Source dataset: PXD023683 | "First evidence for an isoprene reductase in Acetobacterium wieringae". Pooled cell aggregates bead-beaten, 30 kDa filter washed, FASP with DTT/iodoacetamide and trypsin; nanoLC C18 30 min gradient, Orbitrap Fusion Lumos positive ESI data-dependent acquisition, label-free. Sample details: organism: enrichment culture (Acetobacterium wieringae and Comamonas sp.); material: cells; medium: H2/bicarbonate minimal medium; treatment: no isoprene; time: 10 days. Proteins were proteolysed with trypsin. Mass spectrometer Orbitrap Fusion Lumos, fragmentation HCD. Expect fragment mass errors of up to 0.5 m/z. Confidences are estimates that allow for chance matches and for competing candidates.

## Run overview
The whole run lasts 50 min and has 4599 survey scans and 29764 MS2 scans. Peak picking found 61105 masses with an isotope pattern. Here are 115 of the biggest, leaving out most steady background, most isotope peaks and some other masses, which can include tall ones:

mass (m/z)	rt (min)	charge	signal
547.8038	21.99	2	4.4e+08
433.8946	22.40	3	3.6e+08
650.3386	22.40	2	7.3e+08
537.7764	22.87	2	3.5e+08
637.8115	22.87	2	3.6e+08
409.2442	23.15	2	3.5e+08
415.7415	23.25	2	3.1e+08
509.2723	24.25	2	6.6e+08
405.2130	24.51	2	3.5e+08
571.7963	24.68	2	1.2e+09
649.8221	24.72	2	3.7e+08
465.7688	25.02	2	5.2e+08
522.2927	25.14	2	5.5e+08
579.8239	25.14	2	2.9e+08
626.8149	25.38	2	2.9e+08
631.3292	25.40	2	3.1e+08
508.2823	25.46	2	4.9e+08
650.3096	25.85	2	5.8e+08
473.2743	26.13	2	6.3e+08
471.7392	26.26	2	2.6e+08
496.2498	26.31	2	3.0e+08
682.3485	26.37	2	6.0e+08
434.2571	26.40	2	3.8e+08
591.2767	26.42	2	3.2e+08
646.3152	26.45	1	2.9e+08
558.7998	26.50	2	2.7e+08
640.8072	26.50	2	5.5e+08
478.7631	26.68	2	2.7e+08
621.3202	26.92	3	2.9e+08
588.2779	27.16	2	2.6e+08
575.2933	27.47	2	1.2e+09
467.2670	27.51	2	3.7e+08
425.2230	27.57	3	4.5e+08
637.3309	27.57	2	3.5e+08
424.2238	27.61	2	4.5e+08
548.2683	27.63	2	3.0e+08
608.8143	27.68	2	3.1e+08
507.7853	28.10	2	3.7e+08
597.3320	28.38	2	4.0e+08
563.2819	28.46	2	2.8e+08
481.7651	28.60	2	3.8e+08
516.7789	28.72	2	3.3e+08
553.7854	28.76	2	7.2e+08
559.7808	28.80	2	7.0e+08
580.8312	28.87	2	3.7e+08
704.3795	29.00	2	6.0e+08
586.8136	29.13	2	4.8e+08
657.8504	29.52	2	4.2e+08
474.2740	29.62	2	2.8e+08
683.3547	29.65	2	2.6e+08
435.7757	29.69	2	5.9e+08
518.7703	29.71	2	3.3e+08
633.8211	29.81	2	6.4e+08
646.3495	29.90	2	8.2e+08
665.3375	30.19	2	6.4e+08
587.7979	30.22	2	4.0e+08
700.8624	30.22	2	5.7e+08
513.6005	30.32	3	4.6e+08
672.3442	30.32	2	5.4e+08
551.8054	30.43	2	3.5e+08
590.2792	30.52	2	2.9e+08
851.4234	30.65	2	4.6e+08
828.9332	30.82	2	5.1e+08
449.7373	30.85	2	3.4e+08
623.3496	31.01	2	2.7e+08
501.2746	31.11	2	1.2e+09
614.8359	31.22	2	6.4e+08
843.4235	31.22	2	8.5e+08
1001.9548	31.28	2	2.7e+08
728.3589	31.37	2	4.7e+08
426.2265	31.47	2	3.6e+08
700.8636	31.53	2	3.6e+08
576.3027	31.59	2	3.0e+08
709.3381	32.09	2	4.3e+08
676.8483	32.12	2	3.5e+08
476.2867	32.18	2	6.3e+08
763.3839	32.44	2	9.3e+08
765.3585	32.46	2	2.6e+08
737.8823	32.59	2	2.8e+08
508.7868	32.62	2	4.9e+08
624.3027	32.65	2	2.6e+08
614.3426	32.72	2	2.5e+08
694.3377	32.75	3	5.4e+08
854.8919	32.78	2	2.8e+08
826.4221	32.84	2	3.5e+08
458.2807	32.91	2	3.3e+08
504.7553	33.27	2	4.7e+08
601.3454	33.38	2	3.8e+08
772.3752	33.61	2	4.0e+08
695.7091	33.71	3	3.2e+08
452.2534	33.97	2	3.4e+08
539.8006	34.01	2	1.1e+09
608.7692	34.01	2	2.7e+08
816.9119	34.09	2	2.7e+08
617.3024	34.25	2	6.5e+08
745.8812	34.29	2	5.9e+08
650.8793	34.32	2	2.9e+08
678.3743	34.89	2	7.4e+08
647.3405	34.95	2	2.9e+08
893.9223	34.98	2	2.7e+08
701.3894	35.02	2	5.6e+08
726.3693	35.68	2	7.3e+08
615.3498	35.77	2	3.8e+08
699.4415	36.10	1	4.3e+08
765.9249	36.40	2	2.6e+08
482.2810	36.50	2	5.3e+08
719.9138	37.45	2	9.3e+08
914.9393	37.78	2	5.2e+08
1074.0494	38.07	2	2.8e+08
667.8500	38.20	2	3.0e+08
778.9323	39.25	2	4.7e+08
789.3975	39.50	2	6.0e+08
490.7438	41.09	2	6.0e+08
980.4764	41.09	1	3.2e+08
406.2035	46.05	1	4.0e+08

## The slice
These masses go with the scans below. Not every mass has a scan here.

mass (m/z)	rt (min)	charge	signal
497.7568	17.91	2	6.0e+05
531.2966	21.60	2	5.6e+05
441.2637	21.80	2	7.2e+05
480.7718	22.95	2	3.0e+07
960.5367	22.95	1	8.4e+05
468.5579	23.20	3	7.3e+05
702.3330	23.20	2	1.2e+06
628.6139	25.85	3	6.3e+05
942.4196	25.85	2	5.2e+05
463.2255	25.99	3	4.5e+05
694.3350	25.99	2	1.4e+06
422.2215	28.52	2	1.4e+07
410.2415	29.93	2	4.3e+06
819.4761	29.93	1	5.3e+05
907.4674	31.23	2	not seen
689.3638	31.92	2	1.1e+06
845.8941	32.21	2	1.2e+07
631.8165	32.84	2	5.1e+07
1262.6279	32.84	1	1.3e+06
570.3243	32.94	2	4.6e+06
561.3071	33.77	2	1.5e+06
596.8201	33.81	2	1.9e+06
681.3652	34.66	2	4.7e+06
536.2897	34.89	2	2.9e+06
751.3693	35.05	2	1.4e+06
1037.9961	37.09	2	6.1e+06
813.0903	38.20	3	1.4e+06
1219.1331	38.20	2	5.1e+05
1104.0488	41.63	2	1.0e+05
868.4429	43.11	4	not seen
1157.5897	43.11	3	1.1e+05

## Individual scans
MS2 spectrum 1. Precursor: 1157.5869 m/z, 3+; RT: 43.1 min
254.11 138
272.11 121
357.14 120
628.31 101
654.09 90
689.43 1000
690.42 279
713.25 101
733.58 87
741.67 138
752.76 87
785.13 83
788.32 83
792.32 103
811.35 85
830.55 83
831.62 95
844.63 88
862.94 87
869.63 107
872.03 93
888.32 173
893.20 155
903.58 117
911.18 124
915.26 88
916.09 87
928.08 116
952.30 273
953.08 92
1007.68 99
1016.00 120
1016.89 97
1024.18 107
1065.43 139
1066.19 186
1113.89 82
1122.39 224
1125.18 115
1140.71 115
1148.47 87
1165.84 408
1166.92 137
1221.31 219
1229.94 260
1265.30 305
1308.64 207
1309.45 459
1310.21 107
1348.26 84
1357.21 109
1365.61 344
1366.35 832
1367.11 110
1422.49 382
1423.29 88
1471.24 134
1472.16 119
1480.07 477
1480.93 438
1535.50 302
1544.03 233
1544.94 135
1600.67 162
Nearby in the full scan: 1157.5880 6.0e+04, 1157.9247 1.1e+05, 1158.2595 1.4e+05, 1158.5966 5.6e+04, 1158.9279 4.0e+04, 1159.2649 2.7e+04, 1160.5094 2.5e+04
Plausible peptides:
1. LSALQDINSAQSLVQGADEILREQSDPGAFAAR (confidence 99%)
Labelled peaks: {"b3-H2O": 254.11, "b3": 272.11, "b6": 628.31, "y7": 689.43, "y7 iso1": 690.42, "y15++": 830.55, "y16++": 888.32, "y26+++": 911.18, "y18++": 952.30, "y19++": 1016.00, "y20++": 1065.43, "y21++": 1122.39, "y11": 1148.47, "y22++": 1165.84, "y23++": 1229.94, "y24++": 1265.30, "y25++": 1308.64, "y26++": 1365.61, "y27++": 1422.49, "y28++": 1480.07, "y29++": 1544.03, "y30++": 1600.67}

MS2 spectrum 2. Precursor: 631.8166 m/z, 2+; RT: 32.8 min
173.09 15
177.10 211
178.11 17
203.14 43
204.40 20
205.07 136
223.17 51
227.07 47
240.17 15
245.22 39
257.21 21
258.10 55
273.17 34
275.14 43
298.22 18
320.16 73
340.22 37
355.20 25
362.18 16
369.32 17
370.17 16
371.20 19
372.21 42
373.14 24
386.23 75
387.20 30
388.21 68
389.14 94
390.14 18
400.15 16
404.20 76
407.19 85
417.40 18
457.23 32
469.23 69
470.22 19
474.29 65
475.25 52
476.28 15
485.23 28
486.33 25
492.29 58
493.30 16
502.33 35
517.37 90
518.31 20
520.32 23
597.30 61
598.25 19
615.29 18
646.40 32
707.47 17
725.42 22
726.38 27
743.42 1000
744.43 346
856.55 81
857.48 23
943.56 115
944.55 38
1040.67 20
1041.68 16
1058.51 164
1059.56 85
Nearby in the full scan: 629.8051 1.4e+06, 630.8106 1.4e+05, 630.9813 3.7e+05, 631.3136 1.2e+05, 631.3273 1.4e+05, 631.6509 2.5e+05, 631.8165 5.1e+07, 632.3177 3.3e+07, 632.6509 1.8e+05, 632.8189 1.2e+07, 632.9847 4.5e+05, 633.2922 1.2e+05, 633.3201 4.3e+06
Plausible peptides:
1. GFDSLPEIEQK (confidence 99%)
Labelled peaks: {"a2": 177.10, "b2": 205.07, "y2-H2O": 257.21, "y2-NH3": 258.10, "y2": 275.14, "b3": 320.16, "y6++": 372.21, "y3-H2O": 386.23, "b4-H2O": 389.14, "b4-H2O iso1": 390.14, "y3": 404.20, "b4": 407.19, "a5": 492.29, "b5-H2O": 502.33, "y4": 517.37, "y4 iso1": 518.31, "b5": 520.32, "y5": 646.40, "y6-H2O": 725.42, "y6-NH3": 726.38, "y6": 743.42, "y6 iso1": 744.43, "y7": 856.55, "y7 iso1": 857.48, "y8": 943.56, "y8 iso1": 944.55, "y9": 1058.51, "y9 iso1": 1059.56}

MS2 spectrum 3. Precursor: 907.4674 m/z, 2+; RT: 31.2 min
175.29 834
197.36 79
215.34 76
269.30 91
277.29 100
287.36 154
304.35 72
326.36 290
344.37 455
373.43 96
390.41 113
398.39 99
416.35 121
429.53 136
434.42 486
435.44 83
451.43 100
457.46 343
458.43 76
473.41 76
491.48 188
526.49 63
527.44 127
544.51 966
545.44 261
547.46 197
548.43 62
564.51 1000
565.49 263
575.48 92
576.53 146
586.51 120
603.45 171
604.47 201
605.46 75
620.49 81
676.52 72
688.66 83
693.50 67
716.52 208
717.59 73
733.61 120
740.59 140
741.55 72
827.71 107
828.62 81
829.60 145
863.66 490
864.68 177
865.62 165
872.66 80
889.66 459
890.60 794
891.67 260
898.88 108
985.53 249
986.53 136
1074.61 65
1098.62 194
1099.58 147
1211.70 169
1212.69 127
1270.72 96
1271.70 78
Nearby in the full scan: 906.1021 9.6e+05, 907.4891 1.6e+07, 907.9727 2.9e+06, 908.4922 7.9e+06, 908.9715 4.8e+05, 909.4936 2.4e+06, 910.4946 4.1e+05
Plausible peptides:
1. KEDMVIISASPVPGNEK (confidence 99%)
Labelled peaks: {"b3": 373.43, "y3": 390.41, "y5-H2O": 526.49, "y5": 544.51, "y5 iso1": 545.44, "a5": 575.48, "b5-NH3 or b11++": 586.51, "b5": 603.45, "b6": 716.52, "b6 iso1": 717.59, "y7": 740.59, "y7 iso1": 741.55, "y8": 827.71, "b7": 829.60, "y10": 985.53, "y10 iso1": 986.53, "b10": 1074.61, "y11": 1098.62, "y11 iso1": 1099.58, "y12": 1211.70, "y12 iso1": 1212.69, "b12": 1270.72, "b12 iso1": 1271.70}

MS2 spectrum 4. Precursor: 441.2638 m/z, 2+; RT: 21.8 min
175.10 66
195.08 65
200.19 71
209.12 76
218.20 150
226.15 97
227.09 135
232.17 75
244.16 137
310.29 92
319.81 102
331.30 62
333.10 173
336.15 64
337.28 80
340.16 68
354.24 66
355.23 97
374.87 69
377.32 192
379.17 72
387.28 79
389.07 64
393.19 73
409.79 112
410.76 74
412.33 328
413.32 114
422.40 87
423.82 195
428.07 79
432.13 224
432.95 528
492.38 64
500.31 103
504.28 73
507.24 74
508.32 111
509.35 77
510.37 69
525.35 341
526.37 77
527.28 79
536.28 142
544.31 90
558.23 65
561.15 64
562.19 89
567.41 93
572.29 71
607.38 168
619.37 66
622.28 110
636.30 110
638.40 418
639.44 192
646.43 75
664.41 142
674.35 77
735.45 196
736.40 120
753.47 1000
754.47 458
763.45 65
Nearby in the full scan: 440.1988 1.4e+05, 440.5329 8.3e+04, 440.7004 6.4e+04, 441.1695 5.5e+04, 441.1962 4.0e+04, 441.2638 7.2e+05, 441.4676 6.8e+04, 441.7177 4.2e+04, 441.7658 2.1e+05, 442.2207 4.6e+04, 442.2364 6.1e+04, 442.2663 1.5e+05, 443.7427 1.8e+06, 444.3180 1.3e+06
Plausible peptides:
1. KDLLGHAK (confidence 99%)
Labelled peaks: {"y2-H2O": 200.19, "y2": 218.20, "b2-H2O": 226.15, "b2-NH3": 227.09, "b2": 244.16, "y6++": 319.81, "y3-H2O": 337.28, "b3-NH3": 340.16, "y3": 355.23, "y7++": 377.32, "y4": 412.33, "y4 iso1": 413.32, "y5-NH3": 508.32, "y5": 525.35, "y5 iso1": 526.37, "b5": 527.28, "y6": 638.40, "y6 iso1": 639.44, "b6-H2O": 646.43, "b6": 664.41, "b7": 735.45, "y7": 753.47, "y7 iso1": 754.47}

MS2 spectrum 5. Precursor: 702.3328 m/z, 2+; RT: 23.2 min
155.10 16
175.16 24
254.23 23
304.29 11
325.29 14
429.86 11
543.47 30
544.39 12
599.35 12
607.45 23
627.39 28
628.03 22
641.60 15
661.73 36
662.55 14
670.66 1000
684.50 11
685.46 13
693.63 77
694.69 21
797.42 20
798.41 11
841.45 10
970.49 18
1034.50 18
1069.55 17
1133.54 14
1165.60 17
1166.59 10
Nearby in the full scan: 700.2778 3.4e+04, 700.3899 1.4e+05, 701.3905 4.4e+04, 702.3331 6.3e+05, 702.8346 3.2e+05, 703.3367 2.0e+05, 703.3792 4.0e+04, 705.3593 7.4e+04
Plausible peptides:
1. GPVVEEADRM(ox)ER (confidence 90%)
Labelled peaks: {"b2": 155.10, "y1": 175.16, "b3": 254.23, "y4": 607.45, "p-H2O++": 693.63, "b8": 797.42, "b8 iso1": 798.41}

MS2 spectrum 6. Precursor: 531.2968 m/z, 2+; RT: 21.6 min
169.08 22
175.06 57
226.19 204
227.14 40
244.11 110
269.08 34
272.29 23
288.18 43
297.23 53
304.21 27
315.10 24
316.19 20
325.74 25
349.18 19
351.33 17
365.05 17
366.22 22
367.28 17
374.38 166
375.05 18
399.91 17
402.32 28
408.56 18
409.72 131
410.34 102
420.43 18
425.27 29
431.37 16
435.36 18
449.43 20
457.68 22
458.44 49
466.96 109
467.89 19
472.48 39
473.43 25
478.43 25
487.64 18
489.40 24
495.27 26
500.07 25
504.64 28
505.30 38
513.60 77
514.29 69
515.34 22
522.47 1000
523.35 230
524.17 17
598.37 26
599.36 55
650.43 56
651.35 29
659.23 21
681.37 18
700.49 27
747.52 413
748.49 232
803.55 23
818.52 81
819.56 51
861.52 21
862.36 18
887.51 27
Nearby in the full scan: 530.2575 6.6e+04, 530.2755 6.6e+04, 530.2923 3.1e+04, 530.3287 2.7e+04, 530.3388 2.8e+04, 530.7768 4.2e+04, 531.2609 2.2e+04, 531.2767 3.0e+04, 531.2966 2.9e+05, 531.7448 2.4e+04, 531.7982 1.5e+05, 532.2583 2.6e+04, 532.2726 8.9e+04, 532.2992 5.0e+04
Plausible peptides:
1. ENAPKPHLR (confidence 99%)
Labelled peaks: {"y1": 175.06, "b2-H2O": 226.19, "b2": 244.11, "y2": 288.18, "b3-H2O": 297.23, "b3": 315.10, "y5++": 325.74, "y6++": 374.38, "y7++": 409.72, "y3": 425.27, "y8++": 466.96, "y4-NH3": 505.30, "y5": 650.43, "y5 iso1": 651.35, "y6": 747.52, "y6 iso1": 748.49, "y7": 818.52, "y7 iso1": 819.56, "b8": 887.51}

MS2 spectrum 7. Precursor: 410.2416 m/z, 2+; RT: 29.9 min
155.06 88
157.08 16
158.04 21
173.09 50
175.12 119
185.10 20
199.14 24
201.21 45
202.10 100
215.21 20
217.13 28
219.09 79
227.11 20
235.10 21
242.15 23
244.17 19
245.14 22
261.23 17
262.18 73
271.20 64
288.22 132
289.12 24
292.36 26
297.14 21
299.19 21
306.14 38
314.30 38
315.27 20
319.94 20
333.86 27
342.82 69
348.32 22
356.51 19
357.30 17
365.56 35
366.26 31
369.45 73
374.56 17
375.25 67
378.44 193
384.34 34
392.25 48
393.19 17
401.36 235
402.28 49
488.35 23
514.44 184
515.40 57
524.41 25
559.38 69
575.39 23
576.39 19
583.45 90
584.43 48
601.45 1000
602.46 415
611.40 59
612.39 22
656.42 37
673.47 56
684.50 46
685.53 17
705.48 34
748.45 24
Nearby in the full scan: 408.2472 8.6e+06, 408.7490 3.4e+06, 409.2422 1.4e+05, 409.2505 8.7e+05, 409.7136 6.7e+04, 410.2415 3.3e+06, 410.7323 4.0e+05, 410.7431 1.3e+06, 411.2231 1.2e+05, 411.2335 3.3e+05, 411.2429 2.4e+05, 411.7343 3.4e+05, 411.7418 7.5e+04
Plausible peptides:
1. AM(ox)SLILR (confidence 99%)
Labelled peaks: {"y1": 175.12, "b2-NH3": 202.10, "b2": 219.09, "y2-NH3": 271.20, "y2": 288.22, "b3": 306.14, "y3": 401.36, "y3 iso1": 402.28, "y4": 514.44, "y4 iso1": 515.40, "y5-H2O": 583.45, "y5": 601.45, "y5 iso1": 602.46, "y6": 748.45}

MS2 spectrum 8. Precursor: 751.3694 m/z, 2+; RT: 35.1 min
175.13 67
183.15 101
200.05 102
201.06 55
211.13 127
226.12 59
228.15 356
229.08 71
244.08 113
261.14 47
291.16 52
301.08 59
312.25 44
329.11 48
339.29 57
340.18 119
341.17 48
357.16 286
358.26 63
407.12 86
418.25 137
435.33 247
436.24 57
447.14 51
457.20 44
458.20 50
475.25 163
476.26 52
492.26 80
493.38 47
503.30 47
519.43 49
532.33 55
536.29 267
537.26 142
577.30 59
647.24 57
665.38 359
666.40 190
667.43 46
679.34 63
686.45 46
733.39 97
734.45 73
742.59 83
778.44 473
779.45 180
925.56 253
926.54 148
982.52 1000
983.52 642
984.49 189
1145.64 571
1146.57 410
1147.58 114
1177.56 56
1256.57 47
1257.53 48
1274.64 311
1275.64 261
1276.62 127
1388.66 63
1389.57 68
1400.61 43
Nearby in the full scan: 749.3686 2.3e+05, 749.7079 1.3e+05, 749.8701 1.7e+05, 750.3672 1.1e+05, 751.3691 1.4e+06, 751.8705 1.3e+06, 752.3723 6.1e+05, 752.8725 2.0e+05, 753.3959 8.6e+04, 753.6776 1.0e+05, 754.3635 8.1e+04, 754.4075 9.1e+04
Plausible peptides:
1. LNEYGFIETPYR (confidence 99%)
Labelled peaks: {"y1": 175.13, "a2": 200.05, "b2-NH3": 211.13, "b2": 228.15, "a3": 329.11, "b3-H2O": 339.29, "b3-NH3": 340.18, "b3": 357.16, "b3 iso1": 358.26, "y3-NH3": 418.25, "y3": 435.33, "y3 iso1": 436.24, "a4": 492.26, "b4-NH3": 503.30, "y4-NH3": 519.43, "y4": 536.29, "b5": 577.30, "y5": 665.38, "y5 iso1": 666.40, "p-H2O++": 742.59, "y6": 778.44, "y6 iso1": 779.45, "y7": 925.56, "y7 iso1": 926.54, "y8": 982.52, "y8 iso1": 983.52, "y9": 1145.64, "y9 iso1": 1146.57, "y10-H2O": 1256.57, "y10-NH3": 1257.53, "y10": 1274.64, "y10 iso1": 1275.64, "y11": 1388.66, "y11 iso1": 1389.57}

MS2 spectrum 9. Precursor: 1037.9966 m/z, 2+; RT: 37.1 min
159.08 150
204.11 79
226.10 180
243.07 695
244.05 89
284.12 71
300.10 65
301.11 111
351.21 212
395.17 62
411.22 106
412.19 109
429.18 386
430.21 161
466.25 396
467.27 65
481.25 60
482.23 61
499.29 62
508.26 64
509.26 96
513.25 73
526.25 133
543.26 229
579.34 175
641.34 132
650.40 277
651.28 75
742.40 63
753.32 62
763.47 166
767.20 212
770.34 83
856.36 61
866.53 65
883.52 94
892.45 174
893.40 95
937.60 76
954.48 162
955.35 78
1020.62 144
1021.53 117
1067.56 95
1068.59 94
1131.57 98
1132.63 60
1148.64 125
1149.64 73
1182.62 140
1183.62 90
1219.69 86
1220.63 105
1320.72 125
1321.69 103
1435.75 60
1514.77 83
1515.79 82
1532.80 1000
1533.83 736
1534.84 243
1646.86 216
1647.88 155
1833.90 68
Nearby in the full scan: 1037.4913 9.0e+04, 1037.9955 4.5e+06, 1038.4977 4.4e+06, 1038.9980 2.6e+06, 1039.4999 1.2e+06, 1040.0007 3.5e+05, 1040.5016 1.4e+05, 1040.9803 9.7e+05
Plausible peptides:
1. NQWNPDTAQQELAIDFGK (confidence 99%)
Labelled peaks: {"imm. W": 159.08, "y2": 204.11, "b2-NH3": 226.10, "b2": 243.07, "y3": 351.21, "b3-H2O": 411.22, "b3-NH3": 412.19, "b3": 429.18, "y4": 466.25, "y4 iso1": 467.27, "b4-NH3": 526.25, "b4": 543.26, "y5": 579.34, "y6": 650.40, "y6 iso1": 651.28, "y7": 763.47, "y14++": 767.20, "b7": 856.36, "y8": 892.45, "y8 iso1": 893.40, "y9": 1020.62, "y9 iso1": 1021.53, "y10-NH3": 1131.57, "y10-NH3 iso1": 1132.63, "y10": 1148.64, "y10 iso1": 1149.64, "y11": 1219.69, "y12": 1320.72, "y12 iso1": 1321.69, "y13": 1435.75, "y14-H2O": 1514.77, "y14": 1532.80, "y14 iso1": 1533.83, "y15": 1646.86, "y15 iso1": 1647.88}

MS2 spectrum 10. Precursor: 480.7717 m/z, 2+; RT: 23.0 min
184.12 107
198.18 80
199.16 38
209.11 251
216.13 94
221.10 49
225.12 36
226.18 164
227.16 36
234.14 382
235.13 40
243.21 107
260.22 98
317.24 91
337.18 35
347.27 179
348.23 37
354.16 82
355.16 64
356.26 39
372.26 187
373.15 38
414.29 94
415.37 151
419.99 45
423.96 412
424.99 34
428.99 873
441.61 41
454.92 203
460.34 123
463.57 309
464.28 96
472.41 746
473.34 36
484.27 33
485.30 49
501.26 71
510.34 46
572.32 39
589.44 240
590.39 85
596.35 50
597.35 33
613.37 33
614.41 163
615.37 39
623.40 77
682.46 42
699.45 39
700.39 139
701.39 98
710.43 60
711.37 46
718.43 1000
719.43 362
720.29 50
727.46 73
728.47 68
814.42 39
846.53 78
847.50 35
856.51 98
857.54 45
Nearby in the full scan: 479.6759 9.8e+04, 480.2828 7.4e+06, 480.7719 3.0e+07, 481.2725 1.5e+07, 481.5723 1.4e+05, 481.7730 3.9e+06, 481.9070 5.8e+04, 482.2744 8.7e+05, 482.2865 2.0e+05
Plausible peptides:
1. NKEEILSK (confidence 99%)
Labelled peaks: {"y2-H2O": 216.13, "b2-H2O": 225.12, "b2-NH3": 226.18, "y2": 234.14, "b2": 243.21, "y3": 347.27, "b3-H2O": 354.16, "b3": 372.26, "b3 iso1": 373.15, "y7++": 423.96, "y4": 460.34, "b4-NH3": 484.27, "b4": 501.26, "y5-NH3": 572.32, "y5": 589.44, "y5 iso1": 590.39, "b5-H2O": 596.35, "b5": 614.41, "b5 iso1": 615.37, "a6": 699.45, "y6-H2O": 700.39, "b6-NH3": 710.43, "y6": 718.43, "y6 iso1": 719.43, "b6": 727.46, "b7": 814.42, "y7": 846.53, "y7 iso1": 847.50}

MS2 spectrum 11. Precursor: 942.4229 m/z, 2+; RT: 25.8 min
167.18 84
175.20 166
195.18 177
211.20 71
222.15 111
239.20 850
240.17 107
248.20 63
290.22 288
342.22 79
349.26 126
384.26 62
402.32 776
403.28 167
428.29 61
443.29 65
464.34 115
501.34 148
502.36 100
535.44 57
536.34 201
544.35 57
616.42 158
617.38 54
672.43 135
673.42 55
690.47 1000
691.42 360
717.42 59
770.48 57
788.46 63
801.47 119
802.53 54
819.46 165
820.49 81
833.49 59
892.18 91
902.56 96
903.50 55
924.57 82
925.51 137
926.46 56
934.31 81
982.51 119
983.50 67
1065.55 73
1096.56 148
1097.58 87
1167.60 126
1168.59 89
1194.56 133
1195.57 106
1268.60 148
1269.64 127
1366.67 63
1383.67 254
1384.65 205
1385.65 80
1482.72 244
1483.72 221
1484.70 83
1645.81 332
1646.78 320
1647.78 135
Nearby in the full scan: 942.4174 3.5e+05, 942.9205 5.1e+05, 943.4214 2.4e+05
Plausible peptides:
1. THYVDTANYEPEDTTK (confidence 99%)
Labelled peaks: {"a2": 211.20, "b2-NH3": 222.15, "b2": 239.20, "y2": 248.20, "y3": 349.26, "b3-H2O": 384.26, "b3": 402.32, "b3 iso1": 403.28, "y4": 464.34, "b4": 501.34, "b5": 616.42, "b5 iso1": 617.38, "y6-H2O": 672.43, "y6": 690.47, "y6 iso1": 691.42, "b6": 717.42, "b7-H2O": 770.48, "b7": 788.46, "y7-H2O": 801.47, "y7-H2O iso1": 802.53, "y7": 819.46, "y7 iso1": 820.49, "y15++": 892.18, "b8": 902.56, "b8 iso1": 903.50, "p-NH3++": 934.31, "y8": 982.51, "y8 iso1": 983.50, "b9": 1065.55, "y9": 1096.56, "y9 iso1": 1097.58, "y10": 1167.60, "y10 iso1": 1168.59, "b10": 1194.56, "b10 iso1": 1195.57, "y11": 1268.60, "y11 iso1": 1269.64, "y12-NH3": 1366.67, "y12": 1383.67, "y12 iso1": 1384.65, "y13": 1482.72, "y13 iso1": 1483.72, "y14": 1645.81, "y14 iso1": 1646.78}

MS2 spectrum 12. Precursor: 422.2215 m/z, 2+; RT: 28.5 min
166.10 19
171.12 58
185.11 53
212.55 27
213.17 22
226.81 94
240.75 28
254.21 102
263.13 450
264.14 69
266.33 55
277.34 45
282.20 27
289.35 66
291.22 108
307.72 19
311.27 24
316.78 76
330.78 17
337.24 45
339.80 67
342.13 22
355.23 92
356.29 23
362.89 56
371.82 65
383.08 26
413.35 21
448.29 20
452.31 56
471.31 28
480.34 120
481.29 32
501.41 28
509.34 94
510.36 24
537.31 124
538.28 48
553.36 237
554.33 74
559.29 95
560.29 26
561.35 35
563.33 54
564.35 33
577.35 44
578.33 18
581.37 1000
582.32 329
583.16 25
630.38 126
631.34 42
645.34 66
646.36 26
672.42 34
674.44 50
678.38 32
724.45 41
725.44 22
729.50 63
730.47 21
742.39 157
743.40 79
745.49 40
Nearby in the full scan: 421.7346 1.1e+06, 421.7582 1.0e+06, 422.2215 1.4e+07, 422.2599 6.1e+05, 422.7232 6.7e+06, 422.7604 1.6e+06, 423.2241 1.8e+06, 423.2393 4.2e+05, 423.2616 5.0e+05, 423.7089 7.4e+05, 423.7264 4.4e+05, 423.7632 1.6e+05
Plausible peptides:
1. TPRPEPF (confidence 99%)
Labelled peaks: {"y1": 166.10, "a2": 171.12, "b4++": 226.81, "y2": 263.13, "b5++": 291.22, "b3-H2O": 337.24, "b3": 355.23, "b3 iso1": 356.29, "b4": 452.31, "y4-H2O": 471.31, "a5": 553.36, "b5-H2O": 563.33, "b5": 581.37, "b5 iso1": 582.32, "y5": 645.34, "y5 iso1": 646.36, "b6": 678.38, "y6-H2O": 724.45, "y6": 742.39, "y6 iso1": 743.40}

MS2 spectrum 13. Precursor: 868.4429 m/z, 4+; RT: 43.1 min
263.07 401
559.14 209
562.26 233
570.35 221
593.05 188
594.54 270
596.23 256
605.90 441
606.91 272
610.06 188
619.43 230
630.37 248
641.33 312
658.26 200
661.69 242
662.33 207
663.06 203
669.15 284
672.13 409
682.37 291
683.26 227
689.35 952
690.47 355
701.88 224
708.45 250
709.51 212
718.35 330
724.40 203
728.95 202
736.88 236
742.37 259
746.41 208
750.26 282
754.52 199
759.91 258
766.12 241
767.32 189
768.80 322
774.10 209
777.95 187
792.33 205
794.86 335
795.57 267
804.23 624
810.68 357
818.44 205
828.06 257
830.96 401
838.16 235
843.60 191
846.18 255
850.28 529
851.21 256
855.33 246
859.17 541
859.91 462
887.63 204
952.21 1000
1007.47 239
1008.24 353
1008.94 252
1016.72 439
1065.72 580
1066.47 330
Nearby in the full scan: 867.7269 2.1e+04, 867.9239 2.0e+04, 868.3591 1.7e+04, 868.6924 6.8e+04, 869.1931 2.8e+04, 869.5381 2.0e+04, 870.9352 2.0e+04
Same neutral mass as scan 1, at another charge and at about the same time. Recurring here: scan 1's y7, y18++ and y20++.
Plausible peptides:
1. LSALQDINSAQSLVQGADEILREQSDPGAFAAR (confidence 90%)
Labelled peaks: {"y7": 689.35, "y7 iso1": 690.47, "b7-NH3": 724.40, "y14++": 766.12, "y8": 804.23, "b8": 855.33, "y18++": 952.21, "y20++": 1065.72}

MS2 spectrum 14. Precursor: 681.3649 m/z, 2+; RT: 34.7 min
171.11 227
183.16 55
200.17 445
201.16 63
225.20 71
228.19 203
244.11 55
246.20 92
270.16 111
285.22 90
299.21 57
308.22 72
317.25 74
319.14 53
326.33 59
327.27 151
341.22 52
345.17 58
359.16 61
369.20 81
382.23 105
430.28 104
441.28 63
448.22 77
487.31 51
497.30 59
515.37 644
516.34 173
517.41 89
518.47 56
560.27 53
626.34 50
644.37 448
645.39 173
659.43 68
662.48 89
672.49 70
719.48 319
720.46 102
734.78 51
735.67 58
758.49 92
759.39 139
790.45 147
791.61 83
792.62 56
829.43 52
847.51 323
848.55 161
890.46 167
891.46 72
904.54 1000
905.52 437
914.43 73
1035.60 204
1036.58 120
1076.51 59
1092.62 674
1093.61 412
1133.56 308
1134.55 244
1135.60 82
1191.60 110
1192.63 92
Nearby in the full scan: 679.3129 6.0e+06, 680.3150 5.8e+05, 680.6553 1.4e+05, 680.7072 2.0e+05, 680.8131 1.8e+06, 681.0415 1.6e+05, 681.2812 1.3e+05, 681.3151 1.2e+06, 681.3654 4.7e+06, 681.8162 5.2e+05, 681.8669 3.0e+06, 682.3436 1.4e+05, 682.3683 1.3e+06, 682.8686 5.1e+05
Plausible peptides:
1. GIVGMGGAGFPTAVK (confidence 99%)
Labelled peaks: {"b2": 171.11, "y2-H2O": 228.19, "y2": 246.20, "b3": 270.16, "y3": 317.25, "b4": 327.27, "a5": 430.28, "b5-NH3": 441.28, "a6": 487.31, "y5": 515.37, "y5 iso1": 516.34, "b8-NH3": 626.34, "y6": 662.48, "y7": 719.48, "y7 iso1": 720.46, "y8": 790.45, "y8 iso1": 791.61, "y9": 847.51, "y9 iso1": 848.55, "y10": 904.54, "y10 iso1": 905.52, "y11": 1035.60, "y11 iso1": 1036.58, "y12": 1092.62, "y12 iso1": 1093.61, "y13": 1191.60, "y13 iso1": 1192.63}

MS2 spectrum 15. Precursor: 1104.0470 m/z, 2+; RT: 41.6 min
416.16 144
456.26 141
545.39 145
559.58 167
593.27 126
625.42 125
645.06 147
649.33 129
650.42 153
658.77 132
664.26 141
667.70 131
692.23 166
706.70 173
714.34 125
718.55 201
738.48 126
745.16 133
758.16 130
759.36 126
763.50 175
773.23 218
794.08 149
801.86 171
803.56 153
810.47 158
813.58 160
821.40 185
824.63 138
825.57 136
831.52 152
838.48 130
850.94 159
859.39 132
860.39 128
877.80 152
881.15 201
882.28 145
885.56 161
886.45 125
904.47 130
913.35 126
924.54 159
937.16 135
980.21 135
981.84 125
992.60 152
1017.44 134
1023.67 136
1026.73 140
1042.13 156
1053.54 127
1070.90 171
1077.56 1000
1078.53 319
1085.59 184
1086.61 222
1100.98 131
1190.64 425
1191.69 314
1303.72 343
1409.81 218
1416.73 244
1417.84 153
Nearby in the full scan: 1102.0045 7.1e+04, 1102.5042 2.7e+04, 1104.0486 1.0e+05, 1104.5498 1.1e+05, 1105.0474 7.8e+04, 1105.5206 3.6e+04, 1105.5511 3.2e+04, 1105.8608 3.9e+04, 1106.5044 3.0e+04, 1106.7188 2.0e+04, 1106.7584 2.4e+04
Plausible peptides:
1. WGGDEFVLLLPNTDTETTAK (confidence 90%)
Labelled peaks: {"b4": 416.16, "b5": 545.39, "y6": 650.42, "a6": 664.26, "b6": 692.23, "b8": 904.47, "b9": 1017.44, "y10": 1077.56, "y10 iso1": 1078.53, "y11": 1190.64, "y11 iso1": 1191.69, "y12": 1303.72, "y13": 1416.73, "y13 iso1": 1417.84}

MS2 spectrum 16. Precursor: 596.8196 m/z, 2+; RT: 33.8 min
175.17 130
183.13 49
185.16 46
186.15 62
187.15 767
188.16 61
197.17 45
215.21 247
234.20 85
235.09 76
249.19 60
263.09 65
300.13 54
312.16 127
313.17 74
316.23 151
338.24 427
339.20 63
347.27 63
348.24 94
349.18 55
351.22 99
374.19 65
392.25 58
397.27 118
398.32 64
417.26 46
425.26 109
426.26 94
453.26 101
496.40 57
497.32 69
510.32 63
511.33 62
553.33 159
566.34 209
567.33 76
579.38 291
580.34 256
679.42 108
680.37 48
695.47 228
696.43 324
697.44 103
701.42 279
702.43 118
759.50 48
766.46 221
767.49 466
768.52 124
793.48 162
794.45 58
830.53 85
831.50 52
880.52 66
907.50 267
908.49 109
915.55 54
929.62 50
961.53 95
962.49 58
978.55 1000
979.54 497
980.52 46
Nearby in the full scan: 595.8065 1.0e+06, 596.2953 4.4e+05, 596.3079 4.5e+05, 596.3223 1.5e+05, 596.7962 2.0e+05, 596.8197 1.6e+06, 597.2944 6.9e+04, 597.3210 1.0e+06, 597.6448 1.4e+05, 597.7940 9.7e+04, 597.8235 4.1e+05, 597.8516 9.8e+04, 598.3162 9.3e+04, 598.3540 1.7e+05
Plausible peptides:
1. TIANNILDYR (confidence 99%)
Labelled peaks: {"y1": 175.17, "a2": 187.15, "b2-H2O": 197.17, "b2": 215.21, "y2": 338.24, "y6++": 397.27, "y3": 453.26, "b5-H2O": 496.40, "b5-NH3": 497.32, "y4": 566.34, "y4 iso1": 567.33, "y5": 679.42, "y5 iso1": 680.37, "y6": 793.48, "y6 iso1": 794.45, "y7": 907.50, "y7 iso1": 908.49, "y8-NH3": 961.53, "y8-NH3 iso1": 962.49, "y8": 978.55, "y8 iso1": 979.54}

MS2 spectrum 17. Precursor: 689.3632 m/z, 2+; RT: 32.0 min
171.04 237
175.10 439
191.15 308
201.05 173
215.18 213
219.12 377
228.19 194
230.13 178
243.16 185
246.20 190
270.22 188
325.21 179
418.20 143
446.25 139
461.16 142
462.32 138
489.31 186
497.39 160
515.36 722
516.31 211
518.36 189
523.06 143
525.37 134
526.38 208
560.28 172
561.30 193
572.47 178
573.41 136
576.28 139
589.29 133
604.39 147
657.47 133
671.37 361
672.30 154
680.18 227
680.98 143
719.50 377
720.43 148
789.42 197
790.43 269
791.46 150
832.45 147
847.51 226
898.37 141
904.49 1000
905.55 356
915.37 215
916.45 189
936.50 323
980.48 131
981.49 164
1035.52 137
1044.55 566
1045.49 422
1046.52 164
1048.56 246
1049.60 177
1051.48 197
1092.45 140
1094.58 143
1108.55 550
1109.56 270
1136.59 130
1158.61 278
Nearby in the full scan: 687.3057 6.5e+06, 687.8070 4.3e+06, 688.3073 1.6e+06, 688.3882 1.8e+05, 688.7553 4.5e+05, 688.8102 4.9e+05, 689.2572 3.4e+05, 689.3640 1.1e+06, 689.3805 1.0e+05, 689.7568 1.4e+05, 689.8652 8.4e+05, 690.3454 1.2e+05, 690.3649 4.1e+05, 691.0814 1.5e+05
Compared with scan 14, this peptide measures about 16.00 Da heavier. The peaks in common include scan 14's b2, b3, y2, y5, y7, y8, y9 and y10. Shifted by that mass: scan 14's y11 to 1051.48, y12 to 1108.55.
Plausible peptides:
1. GIVGM(ox)GGAGFPTAVK (confidence 99%)
Labelled peaks: {"b2": 171.04, "y2-H2O": 228.19, "y2": 246.20, "b3": 270.22, "y4": 418.20, "a5": 446.25, "y5": 515.36, "y5 iso1": 516.31, "y11++": 526.38, "a7": 560.28, "y13++": 604.39, "y7": 719.50, "y7 iso1": 720.43, "y8": 790.43, "y8 iso1": 791.46, "y9": 847.51, "y10": 904.49, "y10 iso1": 905.55, "y11": 1051.48, "y12": 1108.55, "y12 iso1": 1109.56}

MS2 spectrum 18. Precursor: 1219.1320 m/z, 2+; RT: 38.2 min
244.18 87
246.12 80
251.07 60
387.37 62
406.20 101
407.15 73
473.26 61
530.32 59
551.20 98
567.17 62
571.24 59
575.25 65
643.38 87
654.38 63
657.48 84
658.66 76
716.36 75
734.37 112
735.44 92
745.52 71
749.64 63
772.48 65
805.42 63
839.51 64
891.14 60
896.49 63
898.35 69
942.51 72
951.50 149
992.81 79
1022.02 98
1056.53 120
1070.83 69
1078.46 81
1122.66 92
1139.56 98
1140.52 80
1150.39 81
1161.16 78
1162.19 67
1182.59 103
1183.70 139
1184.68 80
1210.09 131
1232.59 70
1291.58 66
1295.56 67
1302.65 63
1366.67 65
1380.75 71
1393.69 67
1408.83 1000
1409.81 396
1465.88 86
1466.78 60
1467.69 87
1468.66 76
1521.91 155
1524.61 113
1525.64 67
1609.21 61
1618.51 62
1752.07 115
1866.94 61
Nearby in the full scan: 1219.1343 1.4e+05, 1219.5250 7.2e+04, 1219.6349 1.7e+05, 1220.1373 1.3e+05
Plausible peptides:
1. ASVEPTTTELPQPNTVDAILNAR (confidence 99%)
Labelled peaks: {"y2": 246.12, "b4": 387.37, "y4": 473.26, "y6": 657.48, "y7": 772.48, "b9-H2O": 898.35, "y11": 1183.70, "y11 iso1": 1184.68, "p-H2O++": 1210.09, "y13": 1408.83, "y13 iso1": 1409.81, "b14": 1465.88, "b14 iso1": 1466.78, "y14": 1521.91, "y16": 1752.07}

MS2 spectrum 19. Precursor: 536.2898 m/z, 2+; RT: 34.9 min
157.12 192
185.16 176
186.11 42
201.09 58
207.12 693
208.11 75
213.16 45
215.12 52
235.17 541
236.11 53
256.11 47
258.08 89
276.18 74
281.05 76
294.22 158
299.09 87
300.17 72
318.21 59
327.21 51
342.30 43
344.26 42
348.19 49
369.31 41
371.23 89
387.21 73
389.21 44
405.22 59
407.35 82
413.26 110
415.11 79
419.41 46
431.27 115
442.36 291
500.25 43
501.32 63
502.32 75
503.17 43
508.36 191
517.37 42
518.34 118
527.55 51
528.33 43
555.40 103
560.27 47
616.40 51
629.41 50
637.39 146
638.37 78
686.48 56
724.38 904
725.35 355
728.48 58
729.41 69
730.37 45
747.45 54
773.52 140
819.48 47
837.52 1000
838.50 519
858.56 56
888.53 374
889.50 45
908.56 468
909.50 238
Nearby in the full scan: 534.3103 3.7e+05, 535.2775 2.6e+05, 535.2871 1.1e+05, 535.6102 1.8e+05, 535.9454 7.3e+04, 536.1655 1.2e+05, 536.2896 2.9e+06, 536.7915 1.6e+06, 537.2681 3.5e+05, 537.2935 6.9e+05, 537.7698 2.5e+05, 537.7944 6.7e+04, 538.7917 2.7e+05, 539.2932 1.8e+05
Plausible peptides:
1. YAISETLFK (confidence 99%)
Labelled peaks: {"a2": 207.12, "b2": 235.17, "y2-H2O": 276.18, "y2": 294.22, "b3": 348.19, "y3": 407.35, "y4": 508.36, "y5": 637.39, "y5 iso1": 638.37, "y6": 724.38, "y6 iso1": 725.35, "y7-H2O": 819.48, "y7": 837.52, "y7 iso1": 838.50, "y8": 908.56, "y8 iso1": 909.50}

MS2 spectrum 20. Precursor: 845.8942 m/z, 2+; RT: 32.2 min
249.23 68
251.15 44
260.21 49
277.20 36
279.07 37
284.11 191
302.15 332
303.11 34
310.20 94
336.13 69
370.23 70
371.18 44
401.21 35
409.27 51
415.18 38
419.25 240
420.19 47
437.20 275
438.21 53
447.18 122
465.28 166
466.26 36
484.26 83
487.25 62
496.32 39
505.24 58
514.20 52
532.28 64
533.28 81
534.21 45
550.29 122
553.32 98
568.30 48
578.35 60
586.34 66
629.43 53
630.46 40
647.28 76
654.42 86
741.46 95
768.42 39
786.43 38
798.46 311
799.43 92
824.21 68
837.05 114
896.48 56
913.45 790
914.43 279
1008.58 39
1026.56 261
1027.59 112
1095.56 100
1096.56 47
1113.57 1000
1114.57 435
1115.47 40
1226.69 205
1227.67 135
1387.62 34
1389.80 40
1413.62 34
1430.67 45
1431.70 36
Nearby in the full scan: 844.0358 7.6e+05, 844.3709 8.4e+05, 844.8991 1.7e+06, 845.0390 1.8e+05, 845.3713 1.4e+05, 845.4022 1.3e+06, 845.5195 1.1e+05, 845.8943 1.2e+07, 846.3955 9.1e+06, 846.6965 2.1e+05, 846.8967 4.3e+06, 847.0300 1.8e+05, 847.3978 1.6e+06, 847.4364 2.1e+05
Plausible peptides:
1. EGDYISLN(deam)GSTGSVYK (confidence 98%)
Labelled peaks: {"b3-H2O": 284.11, "b3": 302.15, "y2": 310.20, "y3": 409.27, "a4": 437.20, "b4-H2O": 447.18, "b4": 465.28, "b4 iso1": 466.26, "y4": 496.32, "a5": 550.29, "y5": 553.32, "b5": 578.35, "b6-H2O": 647.28, "y6": 654.42, "y7": 741.46, "y8": 798.46, "y8 iso1": 799.43, "p-H2O++": 837.05, "y9-NH3": 896.48, "y9": 913.45, "y9 iso1": 914.43, "y10-H2O": 1008.58, "y10": 1026.56, "y10 iso1": 1027.59, "y11-H2O": 1095.56, "y11": 1113.57, "y11 iso1": 1114.57, "y12": 1226.69, "y12 iso1": 1227.67, "y13": 1389.80}

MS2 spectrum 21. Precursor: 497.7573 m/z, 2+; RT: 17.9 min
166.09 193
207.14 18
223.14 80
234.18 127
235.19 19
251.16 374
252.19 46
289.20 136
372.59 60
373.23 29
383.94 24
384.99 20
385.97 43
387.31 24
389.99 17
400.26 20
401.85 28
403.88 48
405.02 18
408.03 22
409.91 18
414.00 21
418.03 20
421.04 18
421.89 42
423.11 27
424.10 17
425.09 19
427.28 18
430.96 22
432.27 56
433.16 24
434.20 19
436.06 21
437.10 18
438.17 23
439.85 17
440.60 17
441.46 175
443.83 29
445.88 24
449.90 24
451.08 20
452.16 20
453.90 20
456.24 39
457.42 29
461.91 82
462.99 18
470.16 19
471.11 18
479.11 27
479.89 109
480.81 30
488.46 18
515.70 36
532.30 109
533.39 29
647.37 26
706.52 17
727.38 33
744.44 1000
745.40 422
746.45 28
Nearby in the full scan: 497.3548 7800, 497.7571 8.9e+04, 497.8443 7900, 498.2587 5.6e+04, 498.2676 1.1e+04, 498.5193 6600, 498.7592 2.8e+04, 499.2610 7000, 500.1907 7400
Plausible peptides:
1. IHPDKDNR (confidence 99%)
Labelled peaks: {"a2": 223.14, "b2-NH3": 234.18, "b2": 251.16, "y2": 289.20, "y7++": 441.46, "y4": 532.30, "y4 iso1": 533.39, "y5": 647.37, "y6-NH3": 727.38, "y6": 744.44, "y6 iso1": 745.40}

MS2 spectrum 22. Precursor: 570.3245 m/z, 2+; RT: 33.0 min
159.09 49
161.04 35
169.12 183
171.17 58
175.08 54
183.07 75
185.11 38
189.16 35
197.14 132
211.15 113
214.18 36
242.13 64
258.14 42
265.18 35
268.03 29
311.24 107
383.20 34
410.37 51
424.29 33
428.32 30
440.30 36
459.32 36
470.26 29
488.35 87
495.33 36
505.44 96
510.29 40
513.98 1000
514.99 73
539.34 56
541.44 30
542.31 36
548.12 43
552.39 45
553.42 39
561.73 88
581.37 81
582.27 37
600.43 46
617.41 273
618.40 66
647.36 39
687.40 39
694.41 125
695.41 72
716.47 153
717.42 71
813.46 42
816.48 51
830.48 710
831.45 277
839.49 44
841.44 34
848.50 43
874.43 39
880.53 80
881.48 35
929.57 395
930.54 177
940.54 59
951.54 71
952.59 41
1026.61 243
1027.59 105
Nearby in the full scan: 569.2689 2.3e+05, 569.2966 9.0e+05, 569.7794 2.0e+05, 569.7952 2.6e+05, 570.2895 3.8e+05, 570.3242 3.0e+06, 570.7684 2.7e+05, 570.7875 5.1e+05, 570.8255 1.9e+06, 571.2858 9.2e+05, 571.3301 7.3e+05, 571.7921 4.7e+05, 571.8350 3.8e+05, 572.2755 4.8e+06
Plausible peptides:
1. IPVNVEALER (confidence 99%)
Labelled peaks: {"y1": 175.08, "b2": 211.15, "b4": 424.29, "y4-H2O": 470.26, "y4": 488.35, "a5": 495.33, "y9++": 513.98, "y5-NH3": 600.43, "y5": 617.41, "y5 iso1": 618.40, "y6": 716.47, "y6 iso1": 717.42, "y7-NH3": 813.46, "y7": 830.48, "y7 iso1": 831.45, "y8": 929.57, "y8 iso1": 930.54, "y9": 1026.61, "y9 iso1": 1027.59}

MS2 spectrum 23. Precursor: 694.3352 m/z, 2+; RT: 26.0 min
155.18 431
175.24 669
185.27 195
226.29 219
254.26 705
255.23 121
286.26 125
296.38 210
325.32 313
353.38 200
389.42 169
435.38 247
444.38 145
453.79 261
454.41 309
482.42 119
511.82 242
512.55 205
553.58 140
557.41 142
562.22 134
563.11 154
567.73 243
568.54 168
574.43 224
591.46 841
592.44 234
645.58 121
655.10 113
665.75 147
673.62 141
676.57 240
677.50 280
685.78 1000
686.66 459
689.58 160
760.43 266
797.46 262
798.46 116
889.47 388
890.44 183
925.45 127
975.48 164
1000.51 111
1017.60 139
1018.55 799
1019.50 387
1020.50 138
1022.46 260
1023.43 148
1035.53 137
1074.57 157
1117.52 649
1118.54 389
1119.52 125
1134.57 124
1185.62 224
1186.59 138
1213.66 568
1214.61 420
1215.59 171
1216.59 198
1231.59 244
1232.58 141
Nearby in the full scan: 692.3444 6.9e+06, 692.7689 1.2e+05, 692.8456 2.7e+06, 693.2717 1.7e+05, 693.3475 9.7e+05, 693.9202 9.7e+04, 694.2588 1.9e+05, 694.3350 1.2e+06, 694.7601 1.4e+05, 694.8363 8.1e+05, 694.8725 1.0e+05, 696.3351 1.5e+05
Compared with scan 5, this peptide measures about 16.00 Da lighter. Shared peaks include scan 5's b2, b3, b8 and y1. Moved by the same mass: scan 5's y4 to 591.46.
Plausible peptides:
1. GPVVEEADRMER (confidence 99%)
Labelled peaks: {"b2": 155.18, "y1": 175.24, "a3": 226.29, "b3": 254.26, "y2-H2O": 286.26, "a4": 325.32, "b4": 353.38, "y6++": 389.42, "y3": 435.38, "y7++": 453.79, "b5": 482.42, "y4": 591.46, "y4 iso1": 592.44, "p-H2O++": 685.78, "y6-NH3": 760.43, "b8": 797.46, "b8 iso1": 798.46, "y7-NH3": 889.47, "y7-NH3 iso1": 890.44, "y8-NH3": 1018.55, "y8-NH3 iso1": 1019.50, "y8": 1035.53, "y9": 1134.57, "a11": 1185.62, "b11": 1213.66, "b11 iso1": 1214.61}

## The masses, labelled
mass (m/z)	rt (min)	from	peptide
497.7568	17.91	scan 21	IHPDKDNR
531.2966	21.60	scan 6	ENAPKPHLR
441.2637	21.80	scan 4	KDLLGHAK
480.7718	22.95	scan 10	NKEEILSK
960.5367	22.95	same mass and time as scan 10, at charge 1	NKEEILSK
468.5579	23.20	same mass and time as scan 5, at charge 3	GPVVEEADRM(ox)ER
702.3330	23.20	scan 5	GPVVEEADRM(ox)ER
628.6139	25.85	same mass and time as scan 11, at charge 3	THYVDTANYEPEDTTK
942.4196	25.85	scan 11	THYVDTANYEPEDTTK
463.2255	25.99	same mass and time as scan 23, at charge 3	GPVVEEADRMER
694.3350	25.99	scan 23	GPVVEEADRMER
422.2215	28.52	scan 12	TPRPEPF
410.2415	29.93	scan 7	AM(ox)SLILR
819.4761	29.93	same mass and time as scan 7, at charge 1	AM(ox)SLILR
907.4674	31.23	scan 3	KEDMVIISASPVPGNEK
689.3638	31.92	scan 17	GIVGM(ox)GGAGFPTAVK
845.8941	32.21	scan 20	EGDYISLN(deam)GSTGSVYK
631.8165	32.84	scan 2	GFDSLPEIEQK
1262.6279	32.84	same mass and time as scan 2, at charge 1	GFDSLPEIEQK
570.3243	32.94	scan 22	IPVNVEALER
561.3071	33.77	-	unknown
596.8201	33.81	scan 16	TIANNILDYR
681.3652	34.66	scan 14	GIVGMGGAGFPTAVK
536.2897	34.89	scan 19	YAISETLFK
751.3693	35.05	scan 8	LNEYGFIETPYR
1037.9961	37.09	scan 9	NQWNPDTAQQELAIDFGK
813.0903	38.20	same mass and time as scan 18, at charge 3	ASVEPTTTELPQPNTVDAILNAR
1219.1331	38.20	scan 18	ASVEPTTTELPQPNTVDAILNAR
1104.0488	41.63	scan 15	WGGDEFVLLLPNTDTETTAK
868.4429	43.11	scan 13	LSALQDINSAQSLVQGADEILREQSDPGAFAAR
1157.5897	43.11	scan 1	LSALQDINSAQSLVQGADEILREQSDPGAFAAR